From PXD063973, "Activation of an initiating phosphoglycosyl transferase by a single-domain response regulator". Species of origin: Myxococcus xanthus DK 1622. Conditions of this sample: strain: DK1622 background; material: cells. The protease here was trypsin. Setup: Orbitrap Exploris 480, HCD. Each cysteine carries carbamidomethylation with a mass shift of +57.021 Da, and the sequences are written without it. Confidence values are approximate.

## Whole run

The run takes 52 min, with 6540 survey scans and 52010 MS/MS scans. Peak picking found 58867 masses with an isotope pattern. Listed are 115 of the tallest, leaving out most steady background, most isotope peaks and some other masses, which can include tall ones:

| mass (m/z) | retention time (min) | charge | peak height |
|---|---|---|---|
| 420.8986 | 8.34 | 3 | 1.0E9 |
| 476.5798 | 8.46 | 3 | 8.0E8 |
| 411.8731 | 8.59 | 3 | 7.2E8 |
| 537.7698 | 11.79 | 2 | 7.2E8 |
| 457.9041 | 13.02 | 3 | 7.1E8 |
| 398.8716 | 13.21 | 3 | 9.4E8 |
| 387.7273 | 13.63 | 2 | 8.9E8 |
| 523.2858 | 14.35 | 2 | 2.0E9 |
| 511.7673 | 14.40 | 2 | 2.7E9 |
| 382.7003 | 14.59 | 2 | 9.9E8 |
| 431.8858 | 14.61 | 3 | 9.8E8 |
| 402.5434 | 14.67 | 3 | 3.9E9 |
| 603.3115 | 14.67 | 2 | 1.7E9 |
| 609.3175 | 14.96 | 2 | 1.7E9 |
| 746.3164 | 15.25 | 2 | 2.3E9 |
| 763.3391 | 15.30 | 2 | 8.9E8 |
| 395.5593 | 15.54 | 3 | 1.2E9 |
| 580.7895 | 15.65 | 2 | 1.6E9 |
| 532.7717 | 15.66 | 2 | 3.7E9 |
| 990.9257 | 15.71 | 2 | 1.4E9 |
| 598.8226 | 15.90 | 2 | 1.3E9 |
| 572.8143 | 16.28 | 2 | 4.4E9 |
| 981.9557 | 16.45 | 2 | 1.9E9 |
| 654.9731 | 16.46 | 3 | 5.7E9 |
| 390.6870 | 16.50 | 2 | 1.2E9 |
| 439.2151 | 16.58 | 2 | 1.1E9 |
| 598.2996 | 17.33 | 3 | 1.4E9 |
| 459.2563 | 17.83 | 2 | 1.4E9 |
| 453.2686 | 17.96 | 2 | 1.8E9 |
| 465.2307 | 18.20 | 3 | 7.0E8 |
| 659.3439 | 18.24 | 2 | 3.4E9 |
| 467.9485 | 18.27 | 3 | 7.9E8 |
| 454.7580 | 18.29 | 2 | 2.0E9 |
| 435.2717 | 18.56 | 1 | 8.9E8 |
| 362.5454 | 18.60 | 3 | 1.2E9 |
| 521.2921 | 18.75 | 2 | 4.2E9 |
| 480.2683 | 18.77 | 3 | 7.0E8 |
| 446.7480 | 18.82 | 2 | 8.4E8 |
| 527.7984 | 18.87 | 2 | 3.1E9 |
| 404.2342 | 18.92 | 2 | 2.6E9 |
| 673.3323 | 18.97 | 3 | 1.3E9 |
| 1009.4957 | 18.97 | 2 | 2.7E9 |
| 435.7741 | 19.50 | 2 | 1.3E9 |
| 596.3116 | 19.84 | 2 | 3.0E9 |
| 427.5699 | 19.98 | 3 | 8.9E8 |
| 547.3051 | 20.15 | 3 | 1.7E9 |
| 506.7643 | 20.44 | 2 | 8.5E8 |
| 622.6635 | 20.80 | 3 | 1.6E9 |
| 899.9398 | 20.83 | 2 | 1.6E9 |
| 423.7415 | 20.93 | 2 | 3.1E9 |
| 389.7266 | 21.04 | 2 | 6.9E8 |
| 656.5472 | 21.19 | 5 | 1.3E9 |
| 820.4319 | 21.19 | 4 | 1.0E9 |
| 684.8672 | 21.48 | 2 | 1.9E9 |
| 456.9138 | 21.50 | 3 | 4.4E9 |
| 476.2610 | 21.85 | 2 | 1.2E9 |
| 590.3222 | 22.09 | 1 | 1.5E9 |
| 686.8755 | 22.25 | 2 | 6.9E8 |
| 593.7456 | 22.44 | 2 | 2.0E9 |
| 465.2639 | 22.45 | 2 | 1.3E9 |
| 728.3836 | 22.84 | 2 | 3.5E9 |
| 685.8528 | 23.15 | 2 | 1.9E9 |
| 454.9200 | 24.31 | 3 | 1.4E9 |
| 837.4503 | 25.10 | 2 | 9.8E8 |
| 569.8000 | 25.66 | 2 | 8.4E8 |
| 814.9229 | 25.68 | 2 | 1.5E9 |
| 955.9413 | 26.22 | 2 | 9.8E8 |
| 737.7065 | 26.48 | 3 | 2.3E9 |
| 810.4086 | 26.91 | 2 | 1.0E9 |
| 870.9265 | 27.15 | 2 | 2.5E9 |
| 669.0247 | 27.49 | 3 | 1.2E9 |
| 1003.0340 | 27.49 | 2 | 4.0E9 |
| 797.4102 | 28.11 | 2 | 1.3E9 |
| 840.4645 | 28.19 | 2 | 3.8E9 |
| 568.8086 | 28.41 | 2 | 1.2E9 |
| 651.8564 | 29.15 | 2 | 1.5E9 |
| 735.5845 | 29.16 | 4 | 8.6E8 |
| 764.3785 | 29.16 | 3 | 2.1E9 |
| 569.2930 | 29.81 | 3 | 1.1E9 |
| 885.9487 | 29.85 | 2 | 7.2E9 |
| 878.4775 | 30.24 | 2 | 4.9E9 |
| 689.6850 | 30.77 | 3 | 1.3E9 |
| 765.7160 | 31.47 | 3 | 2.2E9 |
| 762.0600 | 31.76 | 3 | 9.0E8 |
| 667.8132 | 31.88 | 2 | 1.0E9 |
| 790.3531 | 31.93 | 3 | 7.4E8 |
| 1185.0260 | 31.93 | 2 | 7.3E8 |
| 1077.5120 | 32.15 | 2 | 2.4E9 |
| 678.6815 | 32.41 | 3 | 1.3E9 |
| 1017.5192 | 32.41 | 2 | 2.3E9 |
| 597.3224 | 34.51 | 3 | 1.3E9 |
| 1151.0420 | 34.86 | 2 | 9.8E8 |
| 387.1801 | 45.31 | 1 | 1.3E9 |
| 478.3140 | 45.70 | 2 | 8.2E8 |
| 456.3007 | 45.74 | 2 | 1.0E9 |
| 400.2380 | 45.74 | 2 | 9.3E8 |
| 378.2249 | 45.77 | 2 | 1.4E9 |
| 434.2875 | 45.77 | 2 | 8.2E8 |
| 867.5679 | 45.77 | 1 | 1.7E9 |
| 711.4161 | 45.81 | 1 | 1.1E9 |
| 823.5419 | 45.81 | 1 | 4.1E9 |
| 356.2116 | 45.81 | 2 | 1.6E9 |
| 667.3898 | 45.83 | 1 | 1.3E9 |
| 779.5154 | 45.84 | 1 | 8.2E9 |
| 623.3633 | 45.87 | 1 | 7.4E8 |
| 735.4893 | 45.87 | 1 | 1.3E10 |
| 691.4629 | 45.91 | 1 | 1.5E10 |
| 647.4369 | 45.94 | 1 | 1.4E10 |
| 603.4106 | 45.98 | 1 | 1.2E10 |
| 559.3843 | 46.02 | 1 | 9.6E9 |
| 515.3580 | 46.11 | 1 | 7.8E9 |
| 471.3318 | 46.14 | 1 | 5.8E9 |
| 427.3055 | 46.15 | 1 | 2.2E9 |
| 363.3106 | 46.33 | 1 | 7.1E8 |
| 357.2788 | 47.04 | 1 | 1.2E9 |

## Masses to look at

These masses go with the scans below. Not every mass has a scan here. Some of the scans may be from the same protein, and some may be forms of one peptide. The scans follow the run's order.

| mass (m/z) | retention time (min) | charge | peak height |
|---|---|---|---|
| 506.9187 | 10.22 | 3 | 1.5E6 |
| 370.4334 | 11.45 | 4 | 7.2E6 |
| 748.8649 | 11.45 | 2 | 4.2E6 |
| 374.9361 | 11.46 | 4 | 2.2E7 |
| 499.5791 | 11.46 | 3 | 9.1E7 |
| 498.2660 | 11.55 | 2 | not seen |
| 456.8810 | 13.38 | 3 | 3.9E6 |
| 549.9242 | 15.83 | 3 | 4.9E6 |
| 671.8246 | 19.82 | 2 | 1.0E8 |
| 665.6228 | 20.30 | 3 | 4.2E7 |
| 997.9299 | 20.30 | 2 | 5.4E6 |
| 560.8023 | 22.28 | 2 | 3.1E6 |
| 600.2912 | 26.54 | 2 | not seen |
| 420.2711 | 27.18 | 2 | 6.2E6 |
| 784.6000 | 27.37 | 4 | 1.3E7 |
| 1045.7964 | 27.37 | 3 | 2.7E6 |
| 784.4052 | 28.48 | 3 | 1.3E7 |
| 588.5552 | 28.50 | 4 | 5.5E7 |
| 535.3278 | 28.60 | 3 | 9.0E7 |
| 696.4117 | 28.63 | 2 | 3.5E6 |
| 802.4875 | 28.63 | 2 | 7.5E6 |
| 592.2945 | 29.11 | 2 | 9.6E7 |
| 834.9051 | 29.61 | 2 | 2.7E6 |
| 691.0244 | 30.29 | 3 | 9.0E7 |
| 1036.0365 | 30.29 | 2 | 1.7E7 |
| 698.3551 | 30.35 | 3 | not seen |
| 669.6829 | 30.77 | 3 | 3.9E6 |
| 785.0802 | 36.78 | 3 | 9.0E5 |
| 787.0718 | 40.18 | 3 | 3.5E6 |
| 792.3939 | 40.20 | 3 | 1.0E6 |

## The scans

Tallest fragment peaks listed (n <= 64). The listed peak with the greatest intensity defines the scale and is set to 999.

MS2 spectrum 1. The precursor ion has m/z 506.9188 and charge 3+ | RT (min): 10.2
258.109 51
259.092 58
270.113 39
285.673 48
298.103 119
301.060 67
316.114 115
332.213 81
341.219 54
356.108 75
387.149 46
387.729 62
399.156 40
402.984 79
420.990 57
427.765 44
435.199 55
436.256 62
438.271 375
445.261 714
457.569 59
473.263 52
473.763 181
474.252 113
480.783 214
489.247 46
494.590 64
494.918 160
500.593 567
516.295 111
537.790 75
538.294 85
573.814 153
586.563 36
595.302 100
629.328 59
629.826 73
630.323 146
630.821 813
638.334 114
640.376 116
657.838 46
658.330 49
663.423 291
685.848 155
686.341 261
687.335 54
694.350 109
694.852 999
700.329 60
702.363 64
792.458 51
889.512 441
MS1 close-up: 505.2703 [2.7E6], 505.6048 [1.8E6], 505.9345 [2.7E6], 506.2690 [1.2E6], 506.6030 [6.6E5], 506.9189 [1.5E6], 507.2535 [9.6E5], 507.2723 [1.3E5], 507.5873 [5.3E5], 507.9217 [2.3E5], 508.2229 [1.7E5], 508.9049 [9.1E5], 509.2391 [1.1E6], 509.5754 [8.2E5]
Best candidate: GGEEDAAPEPKPPPK [secure, 99%]
Source protein: Serine/threonine protein kinase (MXAN_3710, Q1D627)
Fragment matches: {"445.261": "y8(2+)", "889.512": "y8", "438.271": "y4", "663.423": "y6", "480.783": "y9(2+)", "573.814": "y11(2+)", "298.103": "internal GEE-H2O", "316.114": "internal GEE", "638.334": "y12(2+)", "516.295": "y10(2+)", "694.350": "y13-NH3(2+)", "332.213": "y6(2+)", "629.826": "y12-NH3(2+)", "436.256": "y8-H2O(2+)", "387.729": "y7-H2O(2+)", "629.328": "y12-H2O(2+)", "341.219": "y3", "258.109": "internal DAA", "792.458": "y7", "387.149": "internal EDAA"}

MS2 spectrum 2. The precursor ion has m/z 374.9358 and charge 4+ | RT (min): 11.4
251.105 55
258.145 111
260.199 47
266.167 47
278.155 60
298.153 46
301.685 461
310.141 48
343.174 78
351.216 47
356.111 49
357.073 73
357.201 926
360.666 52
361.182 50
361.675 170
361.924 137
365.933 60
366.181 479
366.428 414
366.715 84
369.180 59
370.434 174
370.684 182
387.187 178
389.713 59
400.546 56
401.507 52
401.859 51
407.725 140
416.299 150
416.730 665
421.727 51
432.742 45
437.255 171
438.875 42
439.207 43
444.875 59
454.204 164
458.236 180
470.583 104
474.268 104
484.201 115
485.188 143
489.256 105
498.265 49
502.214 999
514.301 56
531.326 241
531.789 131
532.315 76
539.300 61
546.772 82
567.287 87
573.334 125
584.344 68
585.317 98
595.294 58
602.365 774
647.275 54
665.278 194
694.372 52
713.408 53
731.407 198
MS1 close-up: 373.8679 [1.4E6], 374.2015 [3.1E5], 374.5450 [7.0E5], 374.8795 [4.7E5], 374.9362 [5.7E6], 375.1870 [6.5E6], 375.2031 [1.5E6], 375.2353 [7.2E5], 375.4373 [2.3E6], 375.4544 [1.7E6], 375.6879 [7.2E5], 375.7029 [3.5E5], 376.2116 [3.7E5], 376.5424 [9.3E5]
Best candidate: KEEDYTEADRLK [secure, 99%]
Source protein: LarA-like N-terminal domain-containing protein (MXAN_1529, Q1DC42)
Fragment matches: {"502.214": "b4", "357.201": "y6-H2O(2+)", "602.365": "y5", "416.730": "y7(2+)", "301.685": "y5(2+)", "531.326": "y4", "731.407": "y6", "665.278": "b5", "370.684": "precursor-NH3(4+)", "387.187": "b3", "370.434": "precursor-H2O(4+)", "416.299": "y3", "485.188": "b4-NH3", "407.725": "y7-H2O(2+)", "484.201": "b4-H2O", "258.145": "b2", "489.256": "y8-H2O(2+)", "546.772": "y9-H2O(2+)", "343.174": "internal ADR", "278.155": "y7(3+)", "369.180": "b3-H2O", "514.301": "y4-NH3", "647.275": "b5-H2O", "498.265": "y8(2+)", "260.199": "y2", "266.167": "y4(2+)"}

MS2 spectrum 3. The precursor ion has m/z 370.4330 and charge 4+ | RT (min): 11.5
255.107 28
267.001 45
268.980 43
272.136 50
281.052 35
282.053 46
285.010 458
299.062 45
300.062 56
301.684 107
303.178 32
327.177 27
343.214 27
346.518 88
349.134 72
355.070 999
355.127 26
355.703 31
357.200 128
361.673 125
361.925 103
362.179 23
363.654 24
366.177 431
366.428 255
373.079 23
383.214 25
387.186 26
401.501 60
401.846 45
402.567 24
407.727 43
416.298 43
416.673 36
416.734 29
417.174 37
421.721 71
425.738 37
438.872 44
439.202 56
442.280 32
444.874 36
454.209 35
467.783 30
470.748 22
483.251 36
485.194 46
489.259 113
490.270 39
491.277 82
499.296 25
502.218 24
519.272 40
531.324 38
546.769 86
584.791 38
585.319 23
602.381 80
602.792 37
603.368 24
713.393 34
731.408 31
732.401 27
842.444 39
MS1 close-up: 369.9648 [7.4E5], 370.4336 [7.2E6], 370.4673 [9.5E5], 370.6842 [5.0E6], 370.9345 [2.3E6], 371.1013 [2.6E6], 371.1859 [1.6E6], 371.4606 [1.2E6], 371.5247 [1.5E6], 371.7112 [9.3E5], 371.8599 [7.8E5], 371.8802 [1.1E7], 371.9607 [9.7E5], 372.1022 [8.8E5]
Best candidate: none found

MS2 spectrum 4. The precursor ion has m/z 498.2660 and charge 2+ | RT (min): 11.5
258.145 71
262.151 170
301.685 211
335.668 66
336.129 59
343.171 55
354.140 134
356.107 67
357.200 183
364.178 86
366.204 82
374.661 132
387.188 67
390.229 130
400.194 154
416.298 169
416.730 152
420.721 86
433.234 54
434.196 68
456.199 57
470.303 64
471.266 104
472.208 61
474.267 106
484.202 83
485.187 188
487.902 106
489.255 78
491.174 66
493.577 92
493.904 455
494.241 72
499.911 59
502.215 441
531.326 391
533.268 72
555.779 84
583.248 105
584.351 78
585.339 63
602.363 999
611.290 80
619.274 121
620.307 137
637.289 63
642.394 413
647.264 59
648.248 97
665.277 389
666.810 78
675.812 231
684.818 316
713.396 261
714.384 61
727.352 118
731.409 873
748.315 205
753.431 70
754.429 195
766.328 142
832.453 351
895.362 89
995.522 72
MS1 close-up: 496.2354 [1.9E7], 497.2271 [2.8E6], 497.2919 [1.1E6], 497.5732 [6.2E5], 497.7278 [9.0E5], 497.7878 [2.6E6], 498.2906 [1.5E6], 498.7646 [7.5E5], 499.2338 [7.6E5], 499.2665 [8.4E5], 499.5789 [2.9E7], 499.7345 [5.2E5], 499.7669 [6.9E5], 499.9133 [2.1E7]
Relative to scan 2, the neutral mass is about 501.20 Da lighter. The peaks in common include scan 2's y3, y4, y5, y5(2+), y6 and y7(2+).
Best candidate: YTEADRLK [probable, 90%]
Source protein: LarA-like N-terminal domain-containing protein (MXAN_1529, Q1DC42)
Fragment matches: {"602.363": "y5", "731.409": "y6", "531.326": "y4", "832.453": "y7", "713.396": "y6-H2O", "301.685": "y5(2+)", "357.200": "y6-H2O(2+)", "416.298": "y3", "416.730": "y7(2+)", "366.204": "y6(2+)", "584.351": "y5-H2O", "489.255": "precursor-H2O(2+)", "995.522": "precursor", "585.339": "y5-NH3", "714.384": "y6-NH3", "343.171": "internal ADR"}

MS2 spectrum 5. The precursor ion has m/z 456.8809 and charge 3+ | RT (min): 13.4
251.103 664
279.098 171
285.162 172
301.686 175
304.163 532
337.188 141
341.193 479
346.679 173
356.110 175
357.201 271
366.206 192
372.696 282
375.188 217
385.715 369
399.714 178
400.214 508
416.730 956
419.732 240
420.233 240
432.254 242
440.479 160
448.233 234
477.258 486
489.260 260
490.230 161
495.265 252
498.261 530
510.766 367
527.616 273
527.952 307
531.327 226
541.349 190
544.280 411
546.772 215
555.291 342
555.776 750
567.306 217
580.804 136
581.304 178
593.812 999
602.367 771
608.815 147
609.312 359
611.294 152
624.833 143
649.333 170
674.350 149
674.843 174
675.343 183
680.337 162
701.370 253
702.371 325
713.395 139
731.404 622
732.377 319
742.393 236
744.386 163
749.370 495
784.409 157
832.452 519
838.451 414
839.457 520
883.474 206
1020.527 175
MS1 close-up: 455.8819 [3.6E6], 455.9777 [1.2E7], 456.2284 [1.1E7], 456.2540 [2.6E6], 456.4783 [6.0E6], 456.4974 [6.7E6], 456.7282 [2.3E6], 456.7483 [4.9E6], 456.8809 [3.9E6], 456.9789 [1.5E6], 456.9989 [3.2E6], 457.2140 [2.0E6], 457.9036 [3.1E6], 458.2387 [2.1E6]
Compared with scan 2, the neutral mass is about 128.09 Da lighter. The peaks in common include scan 2's y4, y5, y5(2+), y6, y7(2+) and y8(2+).
Best candidate: EEDYTEADRLK [secure, 99%]
Source protein: LarA-like N-terminal domain-containing protein (MXAN_1529, Q1DC42)
Fragment matches: {"416.730": "y7(2+)", "602.367": "y5", "555.776": "y9(2+)", "731.404": "y6", "498.261": "y8(2+)", "832.452": "y7", "357.201": "y6-H2O(2+)", "489.260": "y8-H2O(2+)", "531.327": "y4", "546.772": "y9-H2O(2+)", "366.206": "y6(2+)", "356.110": "b3-H2O", "301.686": "y5(2+)", "611.294": "y10-H2O(2+)", "713.395": "y6-H2O"}
Probably co-isolated: NKPHVNIGTIGHVDHGK (4+), giving y3 341.193, b4 477.258, y5 555.291, y7 749.370, y10 1020.527

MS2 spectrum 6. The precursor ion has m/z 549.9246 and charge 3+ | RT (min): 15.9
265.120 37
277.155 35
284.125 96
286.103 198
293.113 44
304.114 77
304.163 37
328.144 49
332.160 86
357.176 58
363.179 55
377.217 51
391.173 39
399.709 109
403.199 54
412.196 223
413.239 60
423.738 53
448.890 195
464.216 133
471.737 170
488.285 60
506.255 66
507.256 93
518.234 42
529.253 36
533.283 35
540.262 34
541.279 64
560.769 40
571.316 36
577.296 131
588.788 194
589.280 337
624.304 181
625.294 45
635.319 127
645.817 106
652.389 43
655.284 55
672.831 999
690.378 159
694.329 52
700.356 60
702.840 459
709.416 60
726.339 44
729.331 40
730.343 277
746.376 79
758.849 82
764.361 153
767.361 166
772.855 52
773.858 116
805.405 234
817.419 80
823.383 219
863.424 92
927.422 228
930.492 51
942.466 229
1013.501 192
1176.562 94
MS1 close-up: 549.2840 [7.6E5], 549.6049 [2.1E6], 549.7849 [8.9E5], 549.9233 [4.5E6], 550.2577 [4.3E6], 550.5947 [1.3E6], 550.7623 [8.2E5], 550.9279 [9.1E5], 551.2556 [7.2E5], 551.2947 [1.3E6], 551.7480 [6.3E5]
Best candidate: TSDPAYAHDLAETTR [secure, 99%]
Source protein: Serine/threonine protein kinase (MXAN_3710, Q1D627)
Fragment matches: {"672.831": "y12(2+)", "730.343": "y13(2+)", "805.405": "y7", "942.466": "y8", "286.103": "b3-H2O", "448.890": "y12(3+)", "588.788": "y10(2+)", "1013.501": "y9", "624.304": "y11(2+)", "471.737": "y8(2+)", "690.378": "y6", "577.296": "y5", "773.858": "y14(2+)", "284.125": "internal DPA", "1176.562": "y10", "507.256": "y9(2+)", "332.160": "internal PAY", "304.114": "b3", "506.255": "y4", "655.284": "internal PAYAHD", "403.199": "internal PAYA", "377.217": "y3"}
Probably co-isolated: TAYEM(+15.99)ALER (2+), giving y2 304.163, y4 488.285, y5 635.319, y6 764.361, y7 927.422

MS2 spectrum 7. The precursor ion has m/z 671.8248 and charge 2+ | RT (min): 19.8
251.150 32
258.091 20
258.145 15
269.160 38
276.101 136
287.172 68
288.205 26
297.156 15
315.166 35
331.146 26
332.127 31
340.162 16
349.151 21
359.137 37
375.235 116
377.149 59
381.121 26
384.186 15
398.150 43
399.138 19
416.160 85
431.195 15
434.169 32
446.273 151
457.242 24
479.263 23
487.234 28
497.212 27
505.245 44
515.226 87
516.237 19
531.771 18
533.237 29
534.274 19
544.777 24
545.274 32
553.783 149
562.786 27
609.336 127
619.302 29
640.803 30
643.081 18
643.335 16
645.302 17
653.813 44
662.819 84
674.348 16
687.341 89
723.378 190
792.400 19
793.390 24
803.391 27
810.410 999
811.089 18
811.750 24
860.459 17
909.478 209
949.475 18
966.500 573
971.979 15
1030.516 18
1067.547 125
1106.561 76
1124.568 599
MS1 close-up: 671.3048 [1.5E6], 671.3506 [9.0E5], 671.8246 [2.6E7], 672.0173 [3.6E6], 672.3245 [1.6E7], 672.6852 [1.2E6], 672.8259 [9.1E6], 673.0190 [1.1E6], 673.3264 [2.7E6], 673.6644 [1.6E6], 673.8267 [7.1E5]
Best candidate: SMGTGVSNYASLR [secure, 99%]
Source protein: LarA-like N-terminal domain-containing protein (MXAN_1529, Q1DC42)
Fragment matches: {"810.410": "y7", "1124.568": "y11", "966.500": "y9", "909.478": "y8", "723.378": "y6", "446.273": "y4", "553.783": "y11-H2O(2+)", "276.101": "b3", "609.336": "y5", "1067.547": "y10", "375.235": "y3", "515.226": "b6-H2O", "416.160": "b5-H2O", "662.819": "precursor-H2O(2+)", "1106.561": "y11-H2O", "377.149": "b4", "505.245": "a6", "359.137": "b4-H2O", "315.166": "internal GTGV", "434.169": "b5", "619.302": "y12-H2O(2+)", "533.237": "b6", "562.786": "y11(2+)", "288.205": "y2", "793.390": "y7-NH3", "349.151": "internal NYA", "258.091": "b3-H2O", "792.400": "y7-H2O", "534.274": "y10(2+)", "949.475": "y9-NH3", "258.145": "internal TGV"}

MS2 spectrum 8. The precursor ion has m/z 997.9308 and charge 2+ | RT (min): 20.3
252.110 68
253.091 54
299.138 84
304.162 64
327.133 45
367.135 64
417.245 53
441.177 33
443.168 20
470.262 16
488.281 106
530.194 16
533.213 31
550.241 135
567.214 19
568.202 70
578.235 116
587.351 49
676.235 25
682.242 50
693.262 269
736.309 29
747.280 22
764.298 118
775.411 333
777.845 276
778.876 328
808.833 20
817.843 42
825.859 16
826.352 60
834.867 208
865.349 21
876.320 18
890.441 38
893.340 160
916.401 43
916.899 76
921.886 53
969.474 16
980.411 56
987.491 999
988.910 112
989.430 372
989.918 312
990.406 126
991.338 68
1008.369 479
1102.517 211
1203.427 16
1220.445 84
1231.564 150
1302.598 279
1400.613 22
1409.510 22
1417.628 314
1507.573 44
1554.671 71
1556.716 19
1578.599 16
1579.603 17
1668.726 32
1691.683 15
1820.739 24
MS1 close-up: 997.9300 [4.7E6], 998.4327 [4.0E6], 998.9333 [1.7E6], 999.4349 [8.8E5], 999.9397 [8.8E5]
Best candidate: YYNHDAEDPDGMVALER [secure, 99%]
Source protein: LarA-like N-terminal domain-containing protein (MXAN_1529, Q1DC42)
Fragment matches: {"987.491": "y9", "1008.369": "b8", "775.411": "y7", "1417.628": "y13", "1302.598": "y12", "777.845": "y14(2+)", "693.262": "b5", "1102.517": "y10", "834.867": "y15(2+)", "893.340": "b7", "1231.564": "y11", "550.241": "a4", "764.298": "b6", "578.235": "b4", "488.281": "y4", "299.138": "a2", "1220.445": "b10", "916.899": "y16(2+)+i", "1554.671": "y14", "991.338": "b8-NH3", "252.110": "internal NH", "304.162": "y2", "367.135": "internal NHD", "826.352": "y15-NH3(2+)", "253.091": "internal HD", "417.245": "y3", "587.351": "y5", "327.133": "b2", "1507.573": "b13", "916.401": "y16(2+)", "890.441": "y8", "441.177": "b3", "1668.726": "y15", "736.309": "a6", "676.235": "b5-NH3", "1820.739": "b16", "865.349": "a7", "876.320": "b7-NH3", "1203.427": "b10-NH3", "825.859": "y15-H2O(2+)", "969.474": "y9-H2O", "530.194": "internal YNHD", "1691.683": "b15"}

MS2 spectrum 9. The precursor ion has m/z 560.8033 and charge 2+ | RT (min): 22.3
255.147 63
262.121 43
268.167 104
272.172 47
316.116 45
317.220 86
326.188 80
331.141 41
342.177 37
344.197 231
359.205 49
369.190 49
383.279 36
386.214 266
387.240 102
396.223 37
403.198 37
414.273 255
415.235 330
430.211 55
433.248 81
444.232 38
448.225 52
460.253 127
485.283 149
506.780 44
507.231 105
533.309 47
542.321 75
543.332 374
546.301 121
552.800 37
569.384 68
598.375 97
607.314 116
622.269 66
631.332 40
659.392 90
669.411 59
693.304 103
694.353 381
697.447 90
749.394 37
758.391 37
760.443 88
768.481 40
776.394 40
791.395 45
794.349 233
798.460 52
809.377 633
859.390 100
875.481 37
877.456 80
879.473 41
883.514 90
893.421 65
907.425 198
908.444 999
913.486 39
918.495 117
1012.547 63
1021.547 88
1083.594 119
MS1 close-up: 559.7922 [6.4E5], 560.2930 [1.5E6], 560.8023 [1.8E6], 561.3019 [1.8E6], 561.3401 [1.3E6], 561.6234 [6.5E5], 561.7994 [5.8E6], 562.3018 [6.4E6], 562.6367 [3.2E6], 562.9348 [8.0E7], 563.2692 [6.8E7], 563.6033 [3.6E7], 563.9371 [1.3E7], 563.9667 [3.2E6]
Best candidate: VLVDSFTSPR [secure, 99%]
Source protein: Serine/threonine protein kinase (MXAN_3710, Q1D627)
Fragment matches: {"908.444": "y8", "809.377": "y7", "694.353": "y6", "460.253": "y4", "607.314": "y5", "1021.547": "y9", "255.147": "y2-NH3", "359.205": "y3", "272.172": "y2", "342.177": "y3-NH3"}

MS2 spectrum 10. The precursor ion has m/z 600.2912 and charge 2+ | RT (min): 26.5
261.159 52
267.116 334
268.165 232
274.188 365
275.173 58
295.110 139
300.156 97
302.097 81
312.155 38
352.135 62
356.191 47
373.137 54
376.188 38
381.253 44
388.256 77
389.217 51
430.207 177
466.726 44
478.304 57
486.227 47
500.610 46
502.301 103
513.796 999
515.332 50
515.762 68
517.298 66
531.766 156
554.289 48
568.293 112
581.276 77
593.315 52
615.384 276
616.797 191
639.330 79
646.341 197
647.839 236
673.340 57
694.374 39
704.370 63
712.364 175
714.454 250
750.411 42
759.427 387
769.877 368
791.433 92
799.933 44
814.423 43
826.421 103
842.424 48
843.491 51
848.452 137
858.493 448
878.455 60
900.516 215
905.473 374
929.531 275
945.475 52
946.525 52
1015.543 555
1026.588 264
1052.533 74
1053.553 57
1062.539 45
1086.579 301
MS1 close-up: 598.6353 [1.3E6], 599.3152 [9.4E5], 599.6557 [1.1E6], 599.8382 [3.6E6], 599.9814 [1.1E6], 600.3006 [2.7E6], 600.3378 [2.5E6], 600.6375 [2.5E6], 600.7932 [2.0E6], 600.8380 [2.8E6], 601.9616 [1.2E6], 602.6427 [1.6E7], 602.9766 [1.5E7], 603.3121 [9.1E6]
Best candidate: M(+15.99)FGGPTDFLAK [probable, 90%]
Source protein: LarA-like N-terminal domain-containing protein (MXAN_1529, Q1DC42)
Fragment matches: {"905.473": "y9", "267.116": "a2", "295.110": "b2", "848.452": "y8", "568.293": "precursor-CH4SO(2+)", "791.433": "y7", "1052.533": "y10", "352.135": "b3", "478.304": "y4", "694.374": "y6"}
Probably co-isolated: IADGEVLLDVR (2+), giving y2 274.188, b3 300.156, y3 389.217, y4 502.301, y5 615.384, y6 714.454, y7 843.491, y8 900.516, y9 1015.543, y10 1086.579

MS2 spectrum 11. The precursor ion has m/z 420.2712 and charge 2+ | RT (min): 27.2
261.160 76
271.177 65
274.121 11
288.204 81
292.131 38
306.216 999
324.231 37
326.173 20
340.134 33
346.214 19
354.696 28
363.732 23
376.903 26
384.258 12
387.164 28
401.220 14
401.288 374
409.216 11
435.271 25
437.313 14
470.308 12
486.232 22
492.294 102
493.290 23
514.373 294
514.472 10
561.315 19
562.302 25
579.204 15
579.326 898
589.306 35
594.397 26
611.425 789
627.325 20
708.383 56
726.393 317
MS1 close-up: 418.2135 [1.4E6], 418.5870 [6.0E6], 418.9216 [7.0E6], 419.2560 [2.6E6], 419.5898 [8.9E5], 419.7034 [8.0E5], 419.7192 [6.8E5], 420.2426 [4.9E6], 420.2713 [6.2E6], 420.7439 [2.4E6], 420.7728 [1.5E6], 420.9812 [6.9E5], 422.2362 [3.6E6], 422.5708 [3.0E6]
Best candidate: LDPLILR [secure, 98%]
Source protein: Serine/threonine protein kinase (MXAN_3710, Q1D627)
Fragment matches: {"306.216": "y5(2+)", "611.425": "y5", "401.288": "y3", "514.373": "y4", "288.204": "y2", "271.177": "y2-NH3", "324.231": "internal PLI", "594.397": "y5-NH3", "363.732": "y6(2+)", "326.173": "b3", "437.313": "internal PLIL", "384.258": "y3-NH3"}

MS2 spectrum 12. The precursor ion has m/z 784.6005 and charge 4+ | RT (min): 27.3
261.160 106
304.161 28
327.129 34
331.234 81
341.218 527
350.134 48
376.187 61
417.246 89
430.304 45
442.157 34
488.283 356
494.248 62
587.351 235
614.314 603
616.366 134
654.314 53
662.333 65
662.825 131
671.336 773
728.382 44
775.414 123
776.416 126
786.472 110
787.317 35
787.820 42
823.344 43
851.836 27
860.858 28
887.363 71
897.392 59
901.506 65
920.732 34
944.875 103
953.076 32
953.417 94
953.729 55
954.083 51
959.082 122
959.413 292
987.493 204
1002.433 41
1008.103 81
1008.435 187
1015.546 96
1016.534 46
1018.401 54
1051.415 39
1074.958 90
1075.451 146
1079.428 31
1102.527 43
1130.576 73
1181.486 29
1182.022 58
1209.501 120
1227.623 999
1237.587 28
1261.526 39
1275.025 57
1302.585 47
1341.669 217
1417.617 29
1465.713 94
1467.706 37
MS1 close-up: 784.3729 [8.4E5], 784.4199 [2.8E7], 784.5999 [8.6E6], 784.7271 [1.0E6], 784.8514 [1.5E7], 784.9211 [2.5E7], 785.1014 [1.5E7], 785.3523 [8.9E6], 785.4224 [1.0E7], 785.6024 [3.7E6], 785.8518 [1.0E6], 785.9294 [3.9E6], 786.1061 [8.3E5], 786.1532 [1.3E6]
Relative to scan 8, the neutral mass is about 1140.53 Da heavier. The peaks in common include that scan's y2, y3, y4, y5, y7, y9, y10 and y13.
Best candidate: IFDAYYPDRYYNHDAEDPDGMVALER [secure, 99%]
Source protein: LarA-like N-terminal domain-containing protein (MXAN_1529, Q1DC42)
Fragment matches: {"488.283": "y4", "959.413": "y24(3+)+i", "587.351": "y5", "987.493": "y9", "1008.435": "b16-H2O(2+)", "1075.451": "b17(2+)+i", "775.414": "y7", "959.082": "y24(3+)", "1209.501": "b20(2+)", "261.160": "b2", "1074.958": "b17(2+)", "417.246": "y3", "1008.103": "y25(3+)", "494.248": "y9(2+)", "376.187": "b3", "1182.022": "y20(2+)", "1275.025": "b21(2+)", "350.134": "internal DAY", "1102.527": "y10", "920.732": "y23(3+)", "1417.617": "y13", "304.161": "y2"}
Probably co-isolated: ILNPDNDGLGEVLAK (2+), giving y3 331.234, b3 341.218, y4 430.304, y6 616.366, y8 786.472, y10 1015.546, y11 1130.576, y12 1227.623, y13 1341.669

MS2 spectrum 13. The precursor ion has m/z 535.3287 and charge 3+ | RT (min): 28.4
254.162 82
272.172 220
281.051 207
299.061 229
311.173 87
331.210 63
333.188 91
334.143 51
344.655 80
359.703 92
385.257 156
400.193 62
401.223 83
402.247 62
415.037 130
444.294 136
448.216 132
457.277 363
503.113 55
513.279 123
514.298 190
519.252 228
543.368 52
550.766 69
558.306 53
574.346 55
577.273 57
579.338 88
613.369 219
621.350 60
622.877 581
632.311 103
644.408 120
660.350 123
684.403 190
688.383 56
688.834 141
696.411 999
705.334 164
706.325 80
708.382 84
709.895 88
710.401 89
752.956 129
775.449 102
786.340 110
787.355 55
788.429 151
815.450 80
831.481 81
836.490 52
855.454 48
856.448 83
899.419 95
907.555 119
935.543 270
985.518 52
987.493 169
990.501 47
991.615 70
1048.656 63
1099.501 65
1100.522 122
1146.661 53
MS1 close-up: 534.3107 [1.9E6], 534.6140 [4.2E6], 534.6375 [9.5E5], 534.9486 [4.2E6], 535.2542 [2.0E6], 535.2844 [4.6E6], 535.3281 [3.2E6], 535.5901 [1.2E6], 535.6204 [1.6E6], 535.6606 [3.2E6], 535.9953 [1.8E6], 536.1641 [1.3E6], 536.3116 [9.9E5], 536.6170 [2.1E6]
Best candidate: VIFPRPPLAGVPNVK [secure, 98%]
Source protein: LarA-like N-terminal domain-containing protein (MXAN_1529, Q1DC42)
Fragment matches: {"696.411": "y13(2+)", "622.877": "b12(2+)", "457.277": "b4", "613.369": "y6", "684.403": "y7", "752.956": "y14(2+)", "311.173": "internal VPN", "991.615": "b9", "574.346": "b11(2+)"}
Probably co-isolated: AHYDLEGLWADASR (3+), giving y3 333.188, y4 448.216, y5 519.252, y6 705.334, b7 786.340, b8 899.419

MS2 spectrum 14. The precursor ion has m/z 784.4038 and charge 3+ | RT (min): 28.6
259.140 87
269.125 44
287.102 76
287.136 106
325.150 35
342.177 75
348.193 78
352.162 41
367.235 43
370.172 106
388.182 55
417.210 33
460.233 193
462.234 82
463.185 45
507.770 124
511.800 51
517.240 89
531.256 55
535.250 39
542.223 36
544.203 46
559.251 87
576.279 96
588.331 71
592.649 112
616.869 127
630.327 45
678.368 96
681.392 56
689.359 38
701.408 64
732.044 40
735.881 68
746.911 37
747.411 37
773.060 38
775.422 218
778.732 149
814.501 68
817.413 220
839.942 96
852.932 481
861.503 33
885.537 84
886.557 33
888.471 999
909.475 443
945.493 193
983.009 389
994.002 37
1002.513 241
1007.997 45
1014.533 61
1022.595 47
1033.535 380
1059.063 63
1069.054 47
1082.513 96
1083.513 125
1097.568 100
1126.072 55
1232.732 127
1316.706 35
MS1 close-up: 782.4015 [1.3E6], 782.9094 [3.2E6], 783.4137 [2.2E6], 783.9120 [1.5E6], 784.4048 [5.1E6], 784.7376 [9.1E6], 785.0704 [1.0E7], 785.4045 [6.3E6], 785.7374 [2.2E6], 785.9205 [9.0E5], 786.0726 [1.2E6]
Best candidate: YAINNPEGMEPLHALLKPGMR [secure, 99%]
Source protein: LarA-like N-terminal domain-containing protein (MXAN_1529, Q1DC42)
Fragment matches: {"888.471": "y16(2+)", "1002.513": "y18(2+)", "775.422": "y14(2+)", "460.233": "y4", "945.493": "y17(2+)", "778.732": "precursor-NH3(3+)", "1232.732": "y11", "616.869": "y11(2+)", "576.279": "b5", "839.942": "y15(2+)", "559.251": "b5-NH3", "885.537": "y8", "462.234": "b4", "348.193": "b3", "342.177": "internal INN", "588.331": "y5", "814.501": "y7", "701.408": "y6", "1059.063": "y19(2+)", "1014.533": "b19-H2O(2+)", "681.392": "y12(2+)", "511.800": "y9(2+)", "1022.595": "y9", "747.411": "y13(2+)+i", "746.911": "y13(2+)", "994.002": "y18-NH3(2+)"}

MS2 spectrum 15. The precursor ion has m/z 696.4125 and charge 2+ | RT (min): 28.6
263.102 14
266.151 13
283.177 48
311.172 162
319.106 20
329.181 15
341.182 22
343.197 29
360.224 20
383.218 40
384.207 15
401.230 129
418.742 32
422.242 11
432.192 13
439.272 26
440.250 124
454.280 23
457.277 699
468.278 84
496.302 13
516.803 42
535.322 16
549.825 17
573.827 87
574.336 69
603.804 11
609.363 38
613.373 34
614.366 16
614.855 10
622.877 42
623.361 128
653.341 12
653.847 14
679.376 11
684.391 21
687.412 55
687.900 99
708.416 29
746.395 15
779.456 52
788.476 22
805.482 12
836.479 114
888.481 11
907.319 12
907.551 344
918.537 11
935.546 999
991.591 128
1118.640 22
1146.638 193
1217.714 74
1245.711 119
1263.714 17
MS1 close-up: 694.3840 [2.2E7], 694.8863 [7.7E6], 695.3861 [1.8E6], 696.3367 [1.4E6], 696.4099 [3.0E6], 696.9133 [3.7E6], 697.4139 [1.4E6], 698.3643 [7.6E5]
Against scan 13, this peptide measures about 212.15 Da lighter. Shared peaks include that scan's y6. Shifted by that mass, divided by the ion's charge: that scan's b9 to 779.456 (b7 here), b11(2+) to 468.278 (b9(2+) here), b12(2+) to 516.803 (b10(2+) here).
Best candidate: FPRPPLAGVPNVK [secure, 99%]
Source protein: LarA-like N-terminal domain-containing protein (MXAN_1529, Q1DC42)
Fragment matches: {"935.546": "b9", "457.277": "y4", "907.551": "a9", "1146.638": "b11", "311.172": "internal VPN", "401.230": "b3", "623.361": "b12(2+)", "991.591": "y10", "440.250": "y4-NH3", "1245.711": "b12", "836.479": "b8", "687.900": "precursor-NH3(2+)", "573.827": "b11(2+)", "468.278": "b9(2+)", "1217.714": "a12", "687.412": "precursor-H2O(2+)", "779.456": "b7", "516.803": "b10(2+)", "622.877": "y12(2+)", "383.218": "b3-H2O", "613.373": "y6", "418.742": "b8(2+)", "343.197": "y3-NH3", "708.416": "b6", "1118.640": "a11", "360.224": "y3", "614.366": "y12-NH3(2+)", "535.322": "internal PPLAGV", "384.207": "b3-NH3", "496.302": "y10(2+)"}

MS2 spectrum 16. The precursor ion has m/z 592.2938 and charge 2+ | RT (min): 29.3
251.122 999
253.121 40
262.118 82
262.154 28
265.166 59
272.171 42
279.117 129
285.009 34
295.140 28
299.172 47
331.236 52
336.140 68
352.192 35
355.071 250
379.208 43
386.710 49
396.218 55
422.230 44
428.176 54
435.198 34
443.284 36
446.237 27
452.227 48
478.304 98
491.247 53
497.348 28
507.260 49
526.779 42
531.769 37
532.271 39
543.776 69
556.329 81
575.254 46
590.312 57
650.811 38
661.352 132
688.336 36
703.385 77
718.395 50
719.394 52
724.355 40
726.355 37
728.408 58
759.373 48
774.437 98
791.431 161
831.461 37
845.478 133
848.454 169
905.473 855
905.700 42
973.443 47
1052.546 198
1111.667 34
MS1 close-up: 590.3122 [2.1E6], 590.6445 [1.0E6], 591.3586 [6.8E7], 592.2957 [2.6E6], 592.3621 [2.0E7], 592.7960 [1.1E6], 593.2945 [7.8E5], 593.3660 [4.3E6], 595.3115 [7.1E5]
Compared with scan 10, this peptide measures about 15.99 Da lighter. Shared peaks include scan 10's y4, y7, y8, y9 and y10. Moved by the same mass: scan 10's b2 to 279.117, b3 to 336.140.
Best candidate: MFGGPTDFLAK [secure, 99%]
Source protein: LarA-like N-terminal domain-containing protein (MXAN_1529, Q1DC42)
Fragment matches: {"251.122": "a2", "905.473": "y9", "1052.546": "y10", "848.454": "y8", "791.431": "y7", "279.117": "b2", "478.304": "y4", "262.118": "internal FGG", "336.140": "b3", "396.218": "y7(2+)", "331.236": "y3", "526.779": "y10(2+)"}

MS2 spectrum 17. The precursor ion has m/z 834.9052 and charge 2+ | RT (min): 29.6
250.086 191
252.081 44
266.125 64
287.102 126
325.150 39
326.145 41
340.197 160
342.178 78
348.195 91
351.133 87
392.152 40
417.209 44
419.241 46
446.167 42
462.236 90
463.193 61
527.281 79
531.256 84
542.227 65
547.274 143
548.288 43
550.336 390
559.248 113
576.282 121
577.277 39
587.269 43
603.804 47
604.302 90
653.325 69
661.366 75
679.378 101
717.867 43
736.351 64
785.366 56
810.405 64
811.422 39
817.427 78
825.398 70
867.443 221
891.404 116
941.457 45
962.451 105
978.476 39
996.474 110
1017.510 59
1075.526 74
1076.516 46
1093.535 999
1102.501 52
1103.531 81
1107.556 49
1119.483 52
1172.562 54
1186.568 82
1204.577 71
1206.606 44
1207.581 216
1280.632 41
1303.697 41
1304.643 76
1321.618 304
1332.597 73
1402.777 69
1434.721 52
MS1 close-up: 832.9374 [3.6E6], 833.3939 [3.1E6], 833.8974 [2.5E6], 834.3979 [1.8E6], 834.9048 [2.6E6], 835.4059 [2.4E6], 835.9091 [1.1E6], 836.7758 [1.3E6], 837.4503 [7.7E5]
Relative to scan 14, this peptide measures about 682.39 Da lighter. Shared peaks include that scan's b3, b4 and b5. Moved by the same mass, divided by the ion's charge: scan 14's y9 to 340.197 (y3 here), y11 to 550.336 (y5 here), y16(2+) to 547.274 (y10(2+) here), y17(2+) to 604.302 (y11(2+) here), y19(2+) to 717.867 (y13(2+) here).
Best candidate: YAINNPEGMEPLHAL [secure, 99%]
Source protein: LarA-like N-terminal domain-containing protein (MXAN_1529, Q1DC42)
Fragment matches: {"1093.535": "y10", "550.336": "y5", "1321.618": "y12", "867.443": "y8", "1207.581": "y11", "340.197": "y3", "547.274": "y10(2+)", "576.282": "b5", "559.248": "b5-NH3", "996.474": "y9", "679.378": "y6", "348.195": "b3", "462.236": "b4", "604.302": "y11(2+)", "342.178": "internal INN", "661.366": "y6-H2O", "1075.526": "y10-H2O", "810.405": "y7", "1119.483": "b10", "1434.721": "y13", "419.241": "internal PLHA", "717.867": "y13(2+)", "548.288": "a5", "326.145": "internal NNP", "978.476": "y9-H2O"}

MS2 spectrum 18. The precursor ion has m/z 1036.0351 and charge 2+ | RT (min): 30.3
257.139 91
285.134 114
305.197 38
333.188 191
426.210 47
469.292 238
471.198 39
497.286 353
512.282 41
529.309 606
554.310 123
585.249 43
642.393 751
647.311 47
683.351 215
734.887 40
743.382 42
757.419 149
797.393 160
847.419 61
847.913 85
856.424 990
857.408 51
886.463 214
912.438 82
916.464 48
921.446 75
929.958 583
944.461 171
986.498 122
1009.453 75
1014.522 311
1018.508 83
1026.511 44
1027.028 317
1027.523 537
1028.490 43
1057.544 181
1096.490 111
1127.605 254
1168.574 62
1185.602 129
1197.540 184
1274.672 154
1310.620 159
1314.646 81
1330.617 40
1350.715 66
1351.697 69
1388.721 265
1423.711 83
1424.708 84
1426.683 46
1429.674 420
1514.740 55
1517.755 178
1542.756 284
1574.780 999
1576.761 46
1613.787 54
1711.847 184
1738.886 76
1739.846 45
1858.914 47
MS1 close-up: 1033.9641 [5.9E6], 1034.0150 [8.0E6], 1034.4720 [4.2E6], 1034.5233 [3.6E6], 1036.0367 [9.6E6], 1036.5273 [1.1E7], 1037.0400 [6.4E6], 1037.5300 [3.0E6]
Best candidate: VLFHGENFLQEDLPVGTR [secure, 99%]
Source protein: LarA-like N-terminal domain-containing protein (MXAN_1529, Q1DC42)
Fragment matches: {"1574.780": "y14", "856.424": "y15(2+)", "642.393": "y6", "529.309": "y5", "929.958": "y16(2+)", "1027.523": "precursor-NH3(2+)", "1429.674": "b12", "497.286": "b4", "1027.028": "precursor-H2O(2+)", "1014.522": "y9", "1542.756": "b13", "1388.721": "y12", "1127.605": "y10", "469.292": "a4", "683.351": "b6", "886.463": "y8", "333.188": "y3", "1711.847": "y15", "1057.544": "b9", "1517.755": "y13", "944.461": "b8", "797.393": "b7", "1274.672": "y11", "757.419": "y7", "1185.602": "b10", "554.310": "b5", "986.498": "y17(2+)", "285.134": "internal FH", "257.139": "internal FH-CO", "847.913": "y15-NH3(2+)", "1314.646": "b11", "1738.886": "b15", "921.446": "y16-NH3(2+)", "1168.574": "b10-NH3", "847.419": "y15-H2O(2+)", "916.464": "a8", "1858.914": "y16", "512.282": "y5-NH3", "471.198": "internal FHGE"}

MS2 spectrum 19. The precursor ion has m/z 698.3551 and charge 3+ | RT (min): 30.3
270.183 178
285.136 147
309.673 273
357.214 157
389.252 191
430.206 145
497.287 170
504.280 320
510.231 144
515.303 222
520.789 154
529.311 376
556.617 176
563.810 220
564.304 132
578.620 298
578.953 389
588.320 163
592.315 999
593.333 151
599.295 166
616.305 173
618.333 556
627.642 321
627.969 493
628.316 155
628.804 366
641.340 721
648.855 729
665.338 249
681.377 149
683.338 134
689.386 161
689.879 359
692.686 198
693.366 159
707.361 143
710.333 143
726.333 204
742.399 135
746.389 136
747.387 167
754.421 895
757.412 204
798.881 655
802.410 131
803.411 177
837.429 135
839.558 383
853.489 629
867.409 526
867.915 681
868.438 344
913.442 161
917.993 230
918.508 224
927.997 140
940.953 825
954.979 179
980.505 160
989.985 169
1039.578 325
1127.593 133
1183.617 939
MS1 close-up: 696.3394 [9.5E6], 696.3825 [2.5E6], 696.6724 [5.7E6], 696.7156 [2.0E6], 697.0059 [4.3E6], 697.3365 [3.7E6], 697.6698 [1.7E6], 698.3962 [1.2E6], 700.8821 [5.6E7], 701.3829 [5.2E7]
Best candidate: VLFHGENFLQEDLPVGTR with a sodium ion in place of a proton (+21.982 Da) (unlocalised) [uncertain, 40%]
Source protein: LarA-like N-terminal domain-containing protein (MXAN_1529, Q1DC42), if the peptide is right
Fragment matches: {"940.953": "y16(2+)", "867.915": "y15(2+)+i", "798.881": "y14(2+)", "867.409": "y15(2+)", "529.311": "y5", "868.438": "y8-H2O", "726.333": "b12(2+)", "757.412": "y7", "692.686": "precursor-NH3(3+)", "497.287": "b4", "1127.593": "y10", "564.304": "y10(2+)"}

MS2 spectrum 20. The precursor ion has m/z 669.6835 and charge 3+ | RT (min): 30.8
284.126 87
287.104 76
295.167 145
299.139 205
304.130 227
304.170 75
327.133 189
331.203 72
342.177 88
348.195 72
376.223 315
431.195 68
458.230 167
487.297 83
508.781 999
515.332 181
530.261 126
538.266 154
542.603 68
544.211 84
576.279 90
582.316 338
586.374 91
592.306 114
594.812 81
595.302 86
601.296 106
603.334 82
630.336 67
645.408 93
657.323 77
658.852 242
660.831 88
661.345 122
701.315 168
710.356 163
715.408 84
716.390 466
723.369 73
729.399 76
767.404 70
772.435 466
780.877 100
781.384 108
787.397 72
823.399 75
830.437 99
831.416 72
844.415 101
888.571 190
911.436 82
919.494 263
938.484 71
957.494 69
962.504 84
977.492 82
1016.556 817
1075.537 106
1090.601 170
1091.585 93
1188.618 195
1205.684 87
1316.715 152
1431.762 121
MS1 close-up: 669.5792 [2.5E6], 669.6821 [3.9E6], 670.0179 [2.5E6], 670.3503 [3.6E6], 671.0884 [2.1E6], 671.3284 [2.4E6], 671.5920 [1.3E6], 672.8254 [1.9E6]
Compared with scan 17, this peptide measures about 338.23 Da heavier. Shared peaks include that scan's b3 and b5. Shifted by that mass, divided by the ion's charge: scan 17's y5 to 888.571 (y8 here), y8 to 1205.684 (y11 here), y10 to 1431.762 (y13 here), y10(2+) to 716.390 (y13(2+) here).
Best candidate: YAINNPEGMEPLHALLKP [uncertain, 60%]
Source protein: LarA-like N-terminal domain-containing protein (MXAN_1529, Q1DC42), if the peptide is right
Fragment matches: {"716.390": "y13(2+)", "658.852": "y12-H2O(2+)", "888.571": "y8", "1316.715": "y12-H2O", "1431.762": "y13", "830.437": "y15(2+)", "576.279": "b5", "1205.684": "y11", "603.334": "y11(2+)", "331.203": "y6-NH3(2+)", "348.195": "b3"}

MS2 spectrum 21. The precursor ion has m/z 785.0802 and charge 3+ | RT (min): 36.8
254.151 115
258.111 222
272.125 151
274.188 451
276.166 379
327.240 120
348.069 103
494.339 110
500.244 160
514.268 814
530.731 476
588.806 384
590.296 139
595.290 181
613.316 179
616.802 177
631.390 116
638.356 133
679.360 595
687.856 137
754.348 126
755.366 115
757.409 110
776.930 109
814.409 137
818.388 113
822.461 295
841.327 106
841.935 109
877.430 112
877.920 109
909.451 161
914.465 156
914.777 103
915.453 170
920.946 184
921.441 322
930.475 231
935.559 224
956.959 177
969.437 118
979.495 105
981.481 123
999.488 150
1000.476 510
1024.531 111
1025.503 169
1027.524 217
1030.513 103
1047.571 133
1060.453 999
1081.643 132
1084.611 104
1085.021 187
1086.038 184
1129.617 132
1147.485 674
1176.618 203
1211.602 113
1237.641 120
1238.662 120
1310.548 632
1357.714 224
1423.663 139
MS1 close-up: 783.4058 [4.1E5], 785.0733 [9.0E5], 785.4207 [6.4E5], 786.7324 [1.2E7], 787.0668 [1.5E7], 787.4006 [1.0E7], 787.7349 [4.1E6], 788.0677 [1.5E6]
Best candidate: LTCVIDDISVPLPPM(+15.99)VTPDVR [uncertain, 60%]
Source protein: LarA-like N-terminal domain-containing protein (MXAN_1529, Q1DC42), if the peptide is right
Fragment matches: {"514.268": "y9(2+)", "274.188": "y2", "930.475": "b8", "1027.524": "y9", "999.488": "b9-H2O"}

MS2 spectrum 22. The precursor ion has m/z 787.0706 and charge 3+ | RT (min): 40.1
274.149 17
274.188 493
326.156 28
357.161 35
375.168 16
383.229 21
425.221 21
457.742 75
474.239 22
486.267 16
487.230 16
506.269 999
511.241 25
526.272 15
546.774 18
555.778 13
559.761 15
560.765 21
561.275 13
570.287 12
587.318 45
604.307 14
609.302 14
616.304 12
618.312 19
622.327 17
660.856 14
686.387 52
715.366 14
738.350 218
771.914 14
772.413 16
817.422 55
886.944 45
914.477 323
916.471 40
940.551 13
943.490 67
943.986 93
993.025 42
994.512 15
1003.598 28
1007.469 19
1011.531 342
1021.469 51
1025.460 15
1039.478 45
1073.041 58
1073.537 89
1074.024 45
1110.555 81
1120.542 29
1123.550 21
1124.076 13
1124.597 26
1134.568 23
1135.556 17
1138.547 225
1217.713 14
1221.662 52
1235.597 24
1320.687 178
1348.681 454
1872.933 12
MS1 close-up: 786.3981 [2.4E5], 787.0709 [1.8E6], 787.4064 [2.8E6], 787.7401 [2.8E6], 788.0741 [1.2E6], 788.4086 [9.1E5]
Best candidate: no peptide assigned

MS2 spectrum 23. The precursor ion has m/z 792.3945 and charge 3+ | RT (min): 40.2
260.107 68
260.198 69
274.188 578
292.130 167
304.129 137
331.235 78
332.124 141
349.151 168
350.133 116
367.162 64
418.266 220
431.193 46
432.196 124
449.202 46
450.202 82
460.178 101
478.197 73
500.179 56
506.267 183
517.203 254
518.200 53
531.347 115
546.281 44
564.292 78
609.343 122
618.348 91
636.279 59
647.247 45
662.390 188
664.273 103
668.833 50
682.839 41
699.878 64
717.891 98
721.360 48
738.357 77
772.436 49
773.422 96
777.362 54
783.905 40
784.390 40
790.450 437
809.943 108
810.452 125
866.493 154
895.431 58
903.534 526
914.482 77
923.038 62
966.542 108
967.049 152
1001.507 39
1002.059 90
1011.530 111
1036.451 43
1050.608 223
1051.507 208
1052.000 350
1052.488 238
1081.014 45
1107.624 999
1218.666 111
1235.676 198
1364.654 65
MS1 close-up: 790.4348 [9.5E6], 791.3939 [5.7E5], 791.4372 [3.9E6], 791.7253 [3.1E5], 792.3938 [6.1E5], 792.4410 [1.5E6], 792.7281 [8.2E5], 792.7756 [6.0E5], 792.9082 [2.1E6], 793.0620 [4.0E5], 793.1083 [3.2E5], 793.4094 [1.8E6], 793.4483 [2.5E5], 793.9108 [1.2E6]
Best candidate: not identified

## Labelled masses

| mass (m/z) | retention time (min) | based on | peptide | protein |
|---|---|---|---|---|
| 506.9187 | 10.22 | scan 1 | GGEEDAAPEPKPPPK | Serine/threonine protein kinase (Q1D627) |
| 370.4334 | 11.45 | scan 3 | unknown | - |
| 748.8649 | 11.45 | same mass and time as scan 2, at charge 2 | KEEDYTEADRLK | LarA-like N-terminal domain-containing protein (Q1DC42) |
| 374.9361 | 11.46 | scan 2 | KEEDYTEADRLK | LarA-like N-terminal domain-containing protein (Q1DC42) |
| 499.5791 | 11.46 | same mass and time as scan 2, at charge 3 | KEEDYTEADRLK | LarA-like N-terminal domain-containing protein (Q1DC42) |
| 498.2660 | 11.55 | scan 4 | YTEADRLK | LarA-like N-terminal domain-containing protein (Q1DC42) |
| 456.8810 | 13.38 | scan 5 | EEDYTEADRLK | LarA-like N-terminal domain-containing protein (Q1DC42) |
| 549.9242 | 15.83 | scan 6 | TSDPAYAHDLAETTR | Serine/threonine protein kinase (Q1D627) |
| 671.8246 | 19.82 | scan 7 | SMGTGVSNYASLR | LarA-like N-terminal domain-containing protein (Q1DC42) |
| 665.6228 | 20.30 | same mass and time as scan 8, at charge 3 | YYNHDAEDPDGMVALER | LarA-like N-terminal domain-containing protein (Q1DC42) |
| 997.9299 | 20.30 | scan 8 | YYNHDAEDPDGMVALER | LarA-like N-terminal domain-containing protein (Q1DC42) |
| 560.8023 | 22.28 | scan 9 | VLVDSFTSPR | Serine/threonine protein kinase (Q1D627) |
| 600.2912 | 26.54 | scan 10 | M(+15.99)FGGPTDFLAK | LarA-like N-terminal domain-containing protein (Q1DC42) |
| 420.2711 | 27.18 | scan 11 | LDPLILR | Serine/threonine protein kinase (Q1D627) |
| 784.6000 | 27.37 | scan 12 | IFDAYYPDRYYNHDAEDPDGMVALER | LarA-like N-terminal domain-containing protein (Q1DC42) |
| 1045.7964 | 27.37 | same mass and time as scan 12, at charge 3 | IFDAYYPDRYYNHDAEDPDGMVALER | LarA-like N-terminal domain-containing protein (Q1DC42) |
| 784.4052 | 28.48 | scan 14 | YAINNPEGMEPLHALLKPGMR | LarA-like N-terminal domain-containing protein (Q1DC42) |
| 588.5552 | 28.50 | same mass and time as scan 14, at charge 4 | YAINNPEGMEPLHALLKPGMR | LarA-like N-terminal domain-containing protein (Q1DC42) |
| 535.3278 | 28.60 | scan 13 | VIFPRPPLAGVPNVK | LarA-like N-terminal domain-containing protein (Q1DC42) |
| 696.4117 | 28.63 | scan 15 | FPRPPLAGVPNVK | LarA-like N-terminal domain-containing protein (Q1DC42) |
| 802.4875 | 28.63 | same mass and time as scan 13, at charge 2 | VIFPRPPLAGVPNVK | LarA-like N-terminal domain-containing protein (Q1DC42) |
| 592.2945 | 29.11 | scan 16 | MFGGPTDFLAK | LarA-like N-terminal domain-containing protein (Q1DC42) |
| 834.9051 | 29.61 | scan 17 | YAINNPEGMEPLHAL | LarA-like N-terminal domain-containing protein (Q1DC42) |
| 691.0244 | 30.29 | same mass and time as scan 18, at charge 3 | VLFHGENFLQEDLPVGTR | LarA-like N-terminal domain-containing protein (Q1DC42) |
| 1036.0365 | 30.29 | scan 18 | VLFHGENFLQEDLPVGTR | LarA-like N-terminal domain-containing protein (Q1DC42) |
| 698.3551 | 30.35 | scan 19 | VLFHGENFLQEDLPVGTR with a sodium ion in place of a proton (+21.982 Da) (unlocalised) (only a guess) | LarA-like N-terminal domain-containing protein (Q1DC42), if the peptide is right |
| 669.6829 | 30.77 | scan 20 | YAINNPEGMEPLHALLKP (uncertain) | LarA-like N-terminal domain-containing protein (Q1DC42), if the peptide is right |
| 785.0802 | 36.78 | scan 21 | LTCVIDDISVPLPPM(+15.99)VTPDVR (uncertain) | LarA-like N-terminal domain-containing protein (Q1DC42), if the peptide is right |
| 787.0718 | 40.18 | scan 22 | unknown | - |
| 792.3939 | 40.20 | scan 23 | unknown | - |

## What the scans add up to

- Scans 1, 6, 9 and 11: 4 peptides of Serine/threonine protein kinase (MXAN_3710, Q1D627). These scans cover residues 60-74, 257-263, 628-642 and 708-717 of its 718 residues.
- Scans 2, 4, 5, 7, 8, 10, 12, 13, 14, 15, 16, 17 and 18: 12 peptides of LarA-like N-terminal domain-containing protein (MXAN_1529, Q1DC42). These scans cover residues 28-60, 65-85, 150-175, 210-222 and 272-294 of its 536 residues. Scans 19, 20 and 21 may belong here too.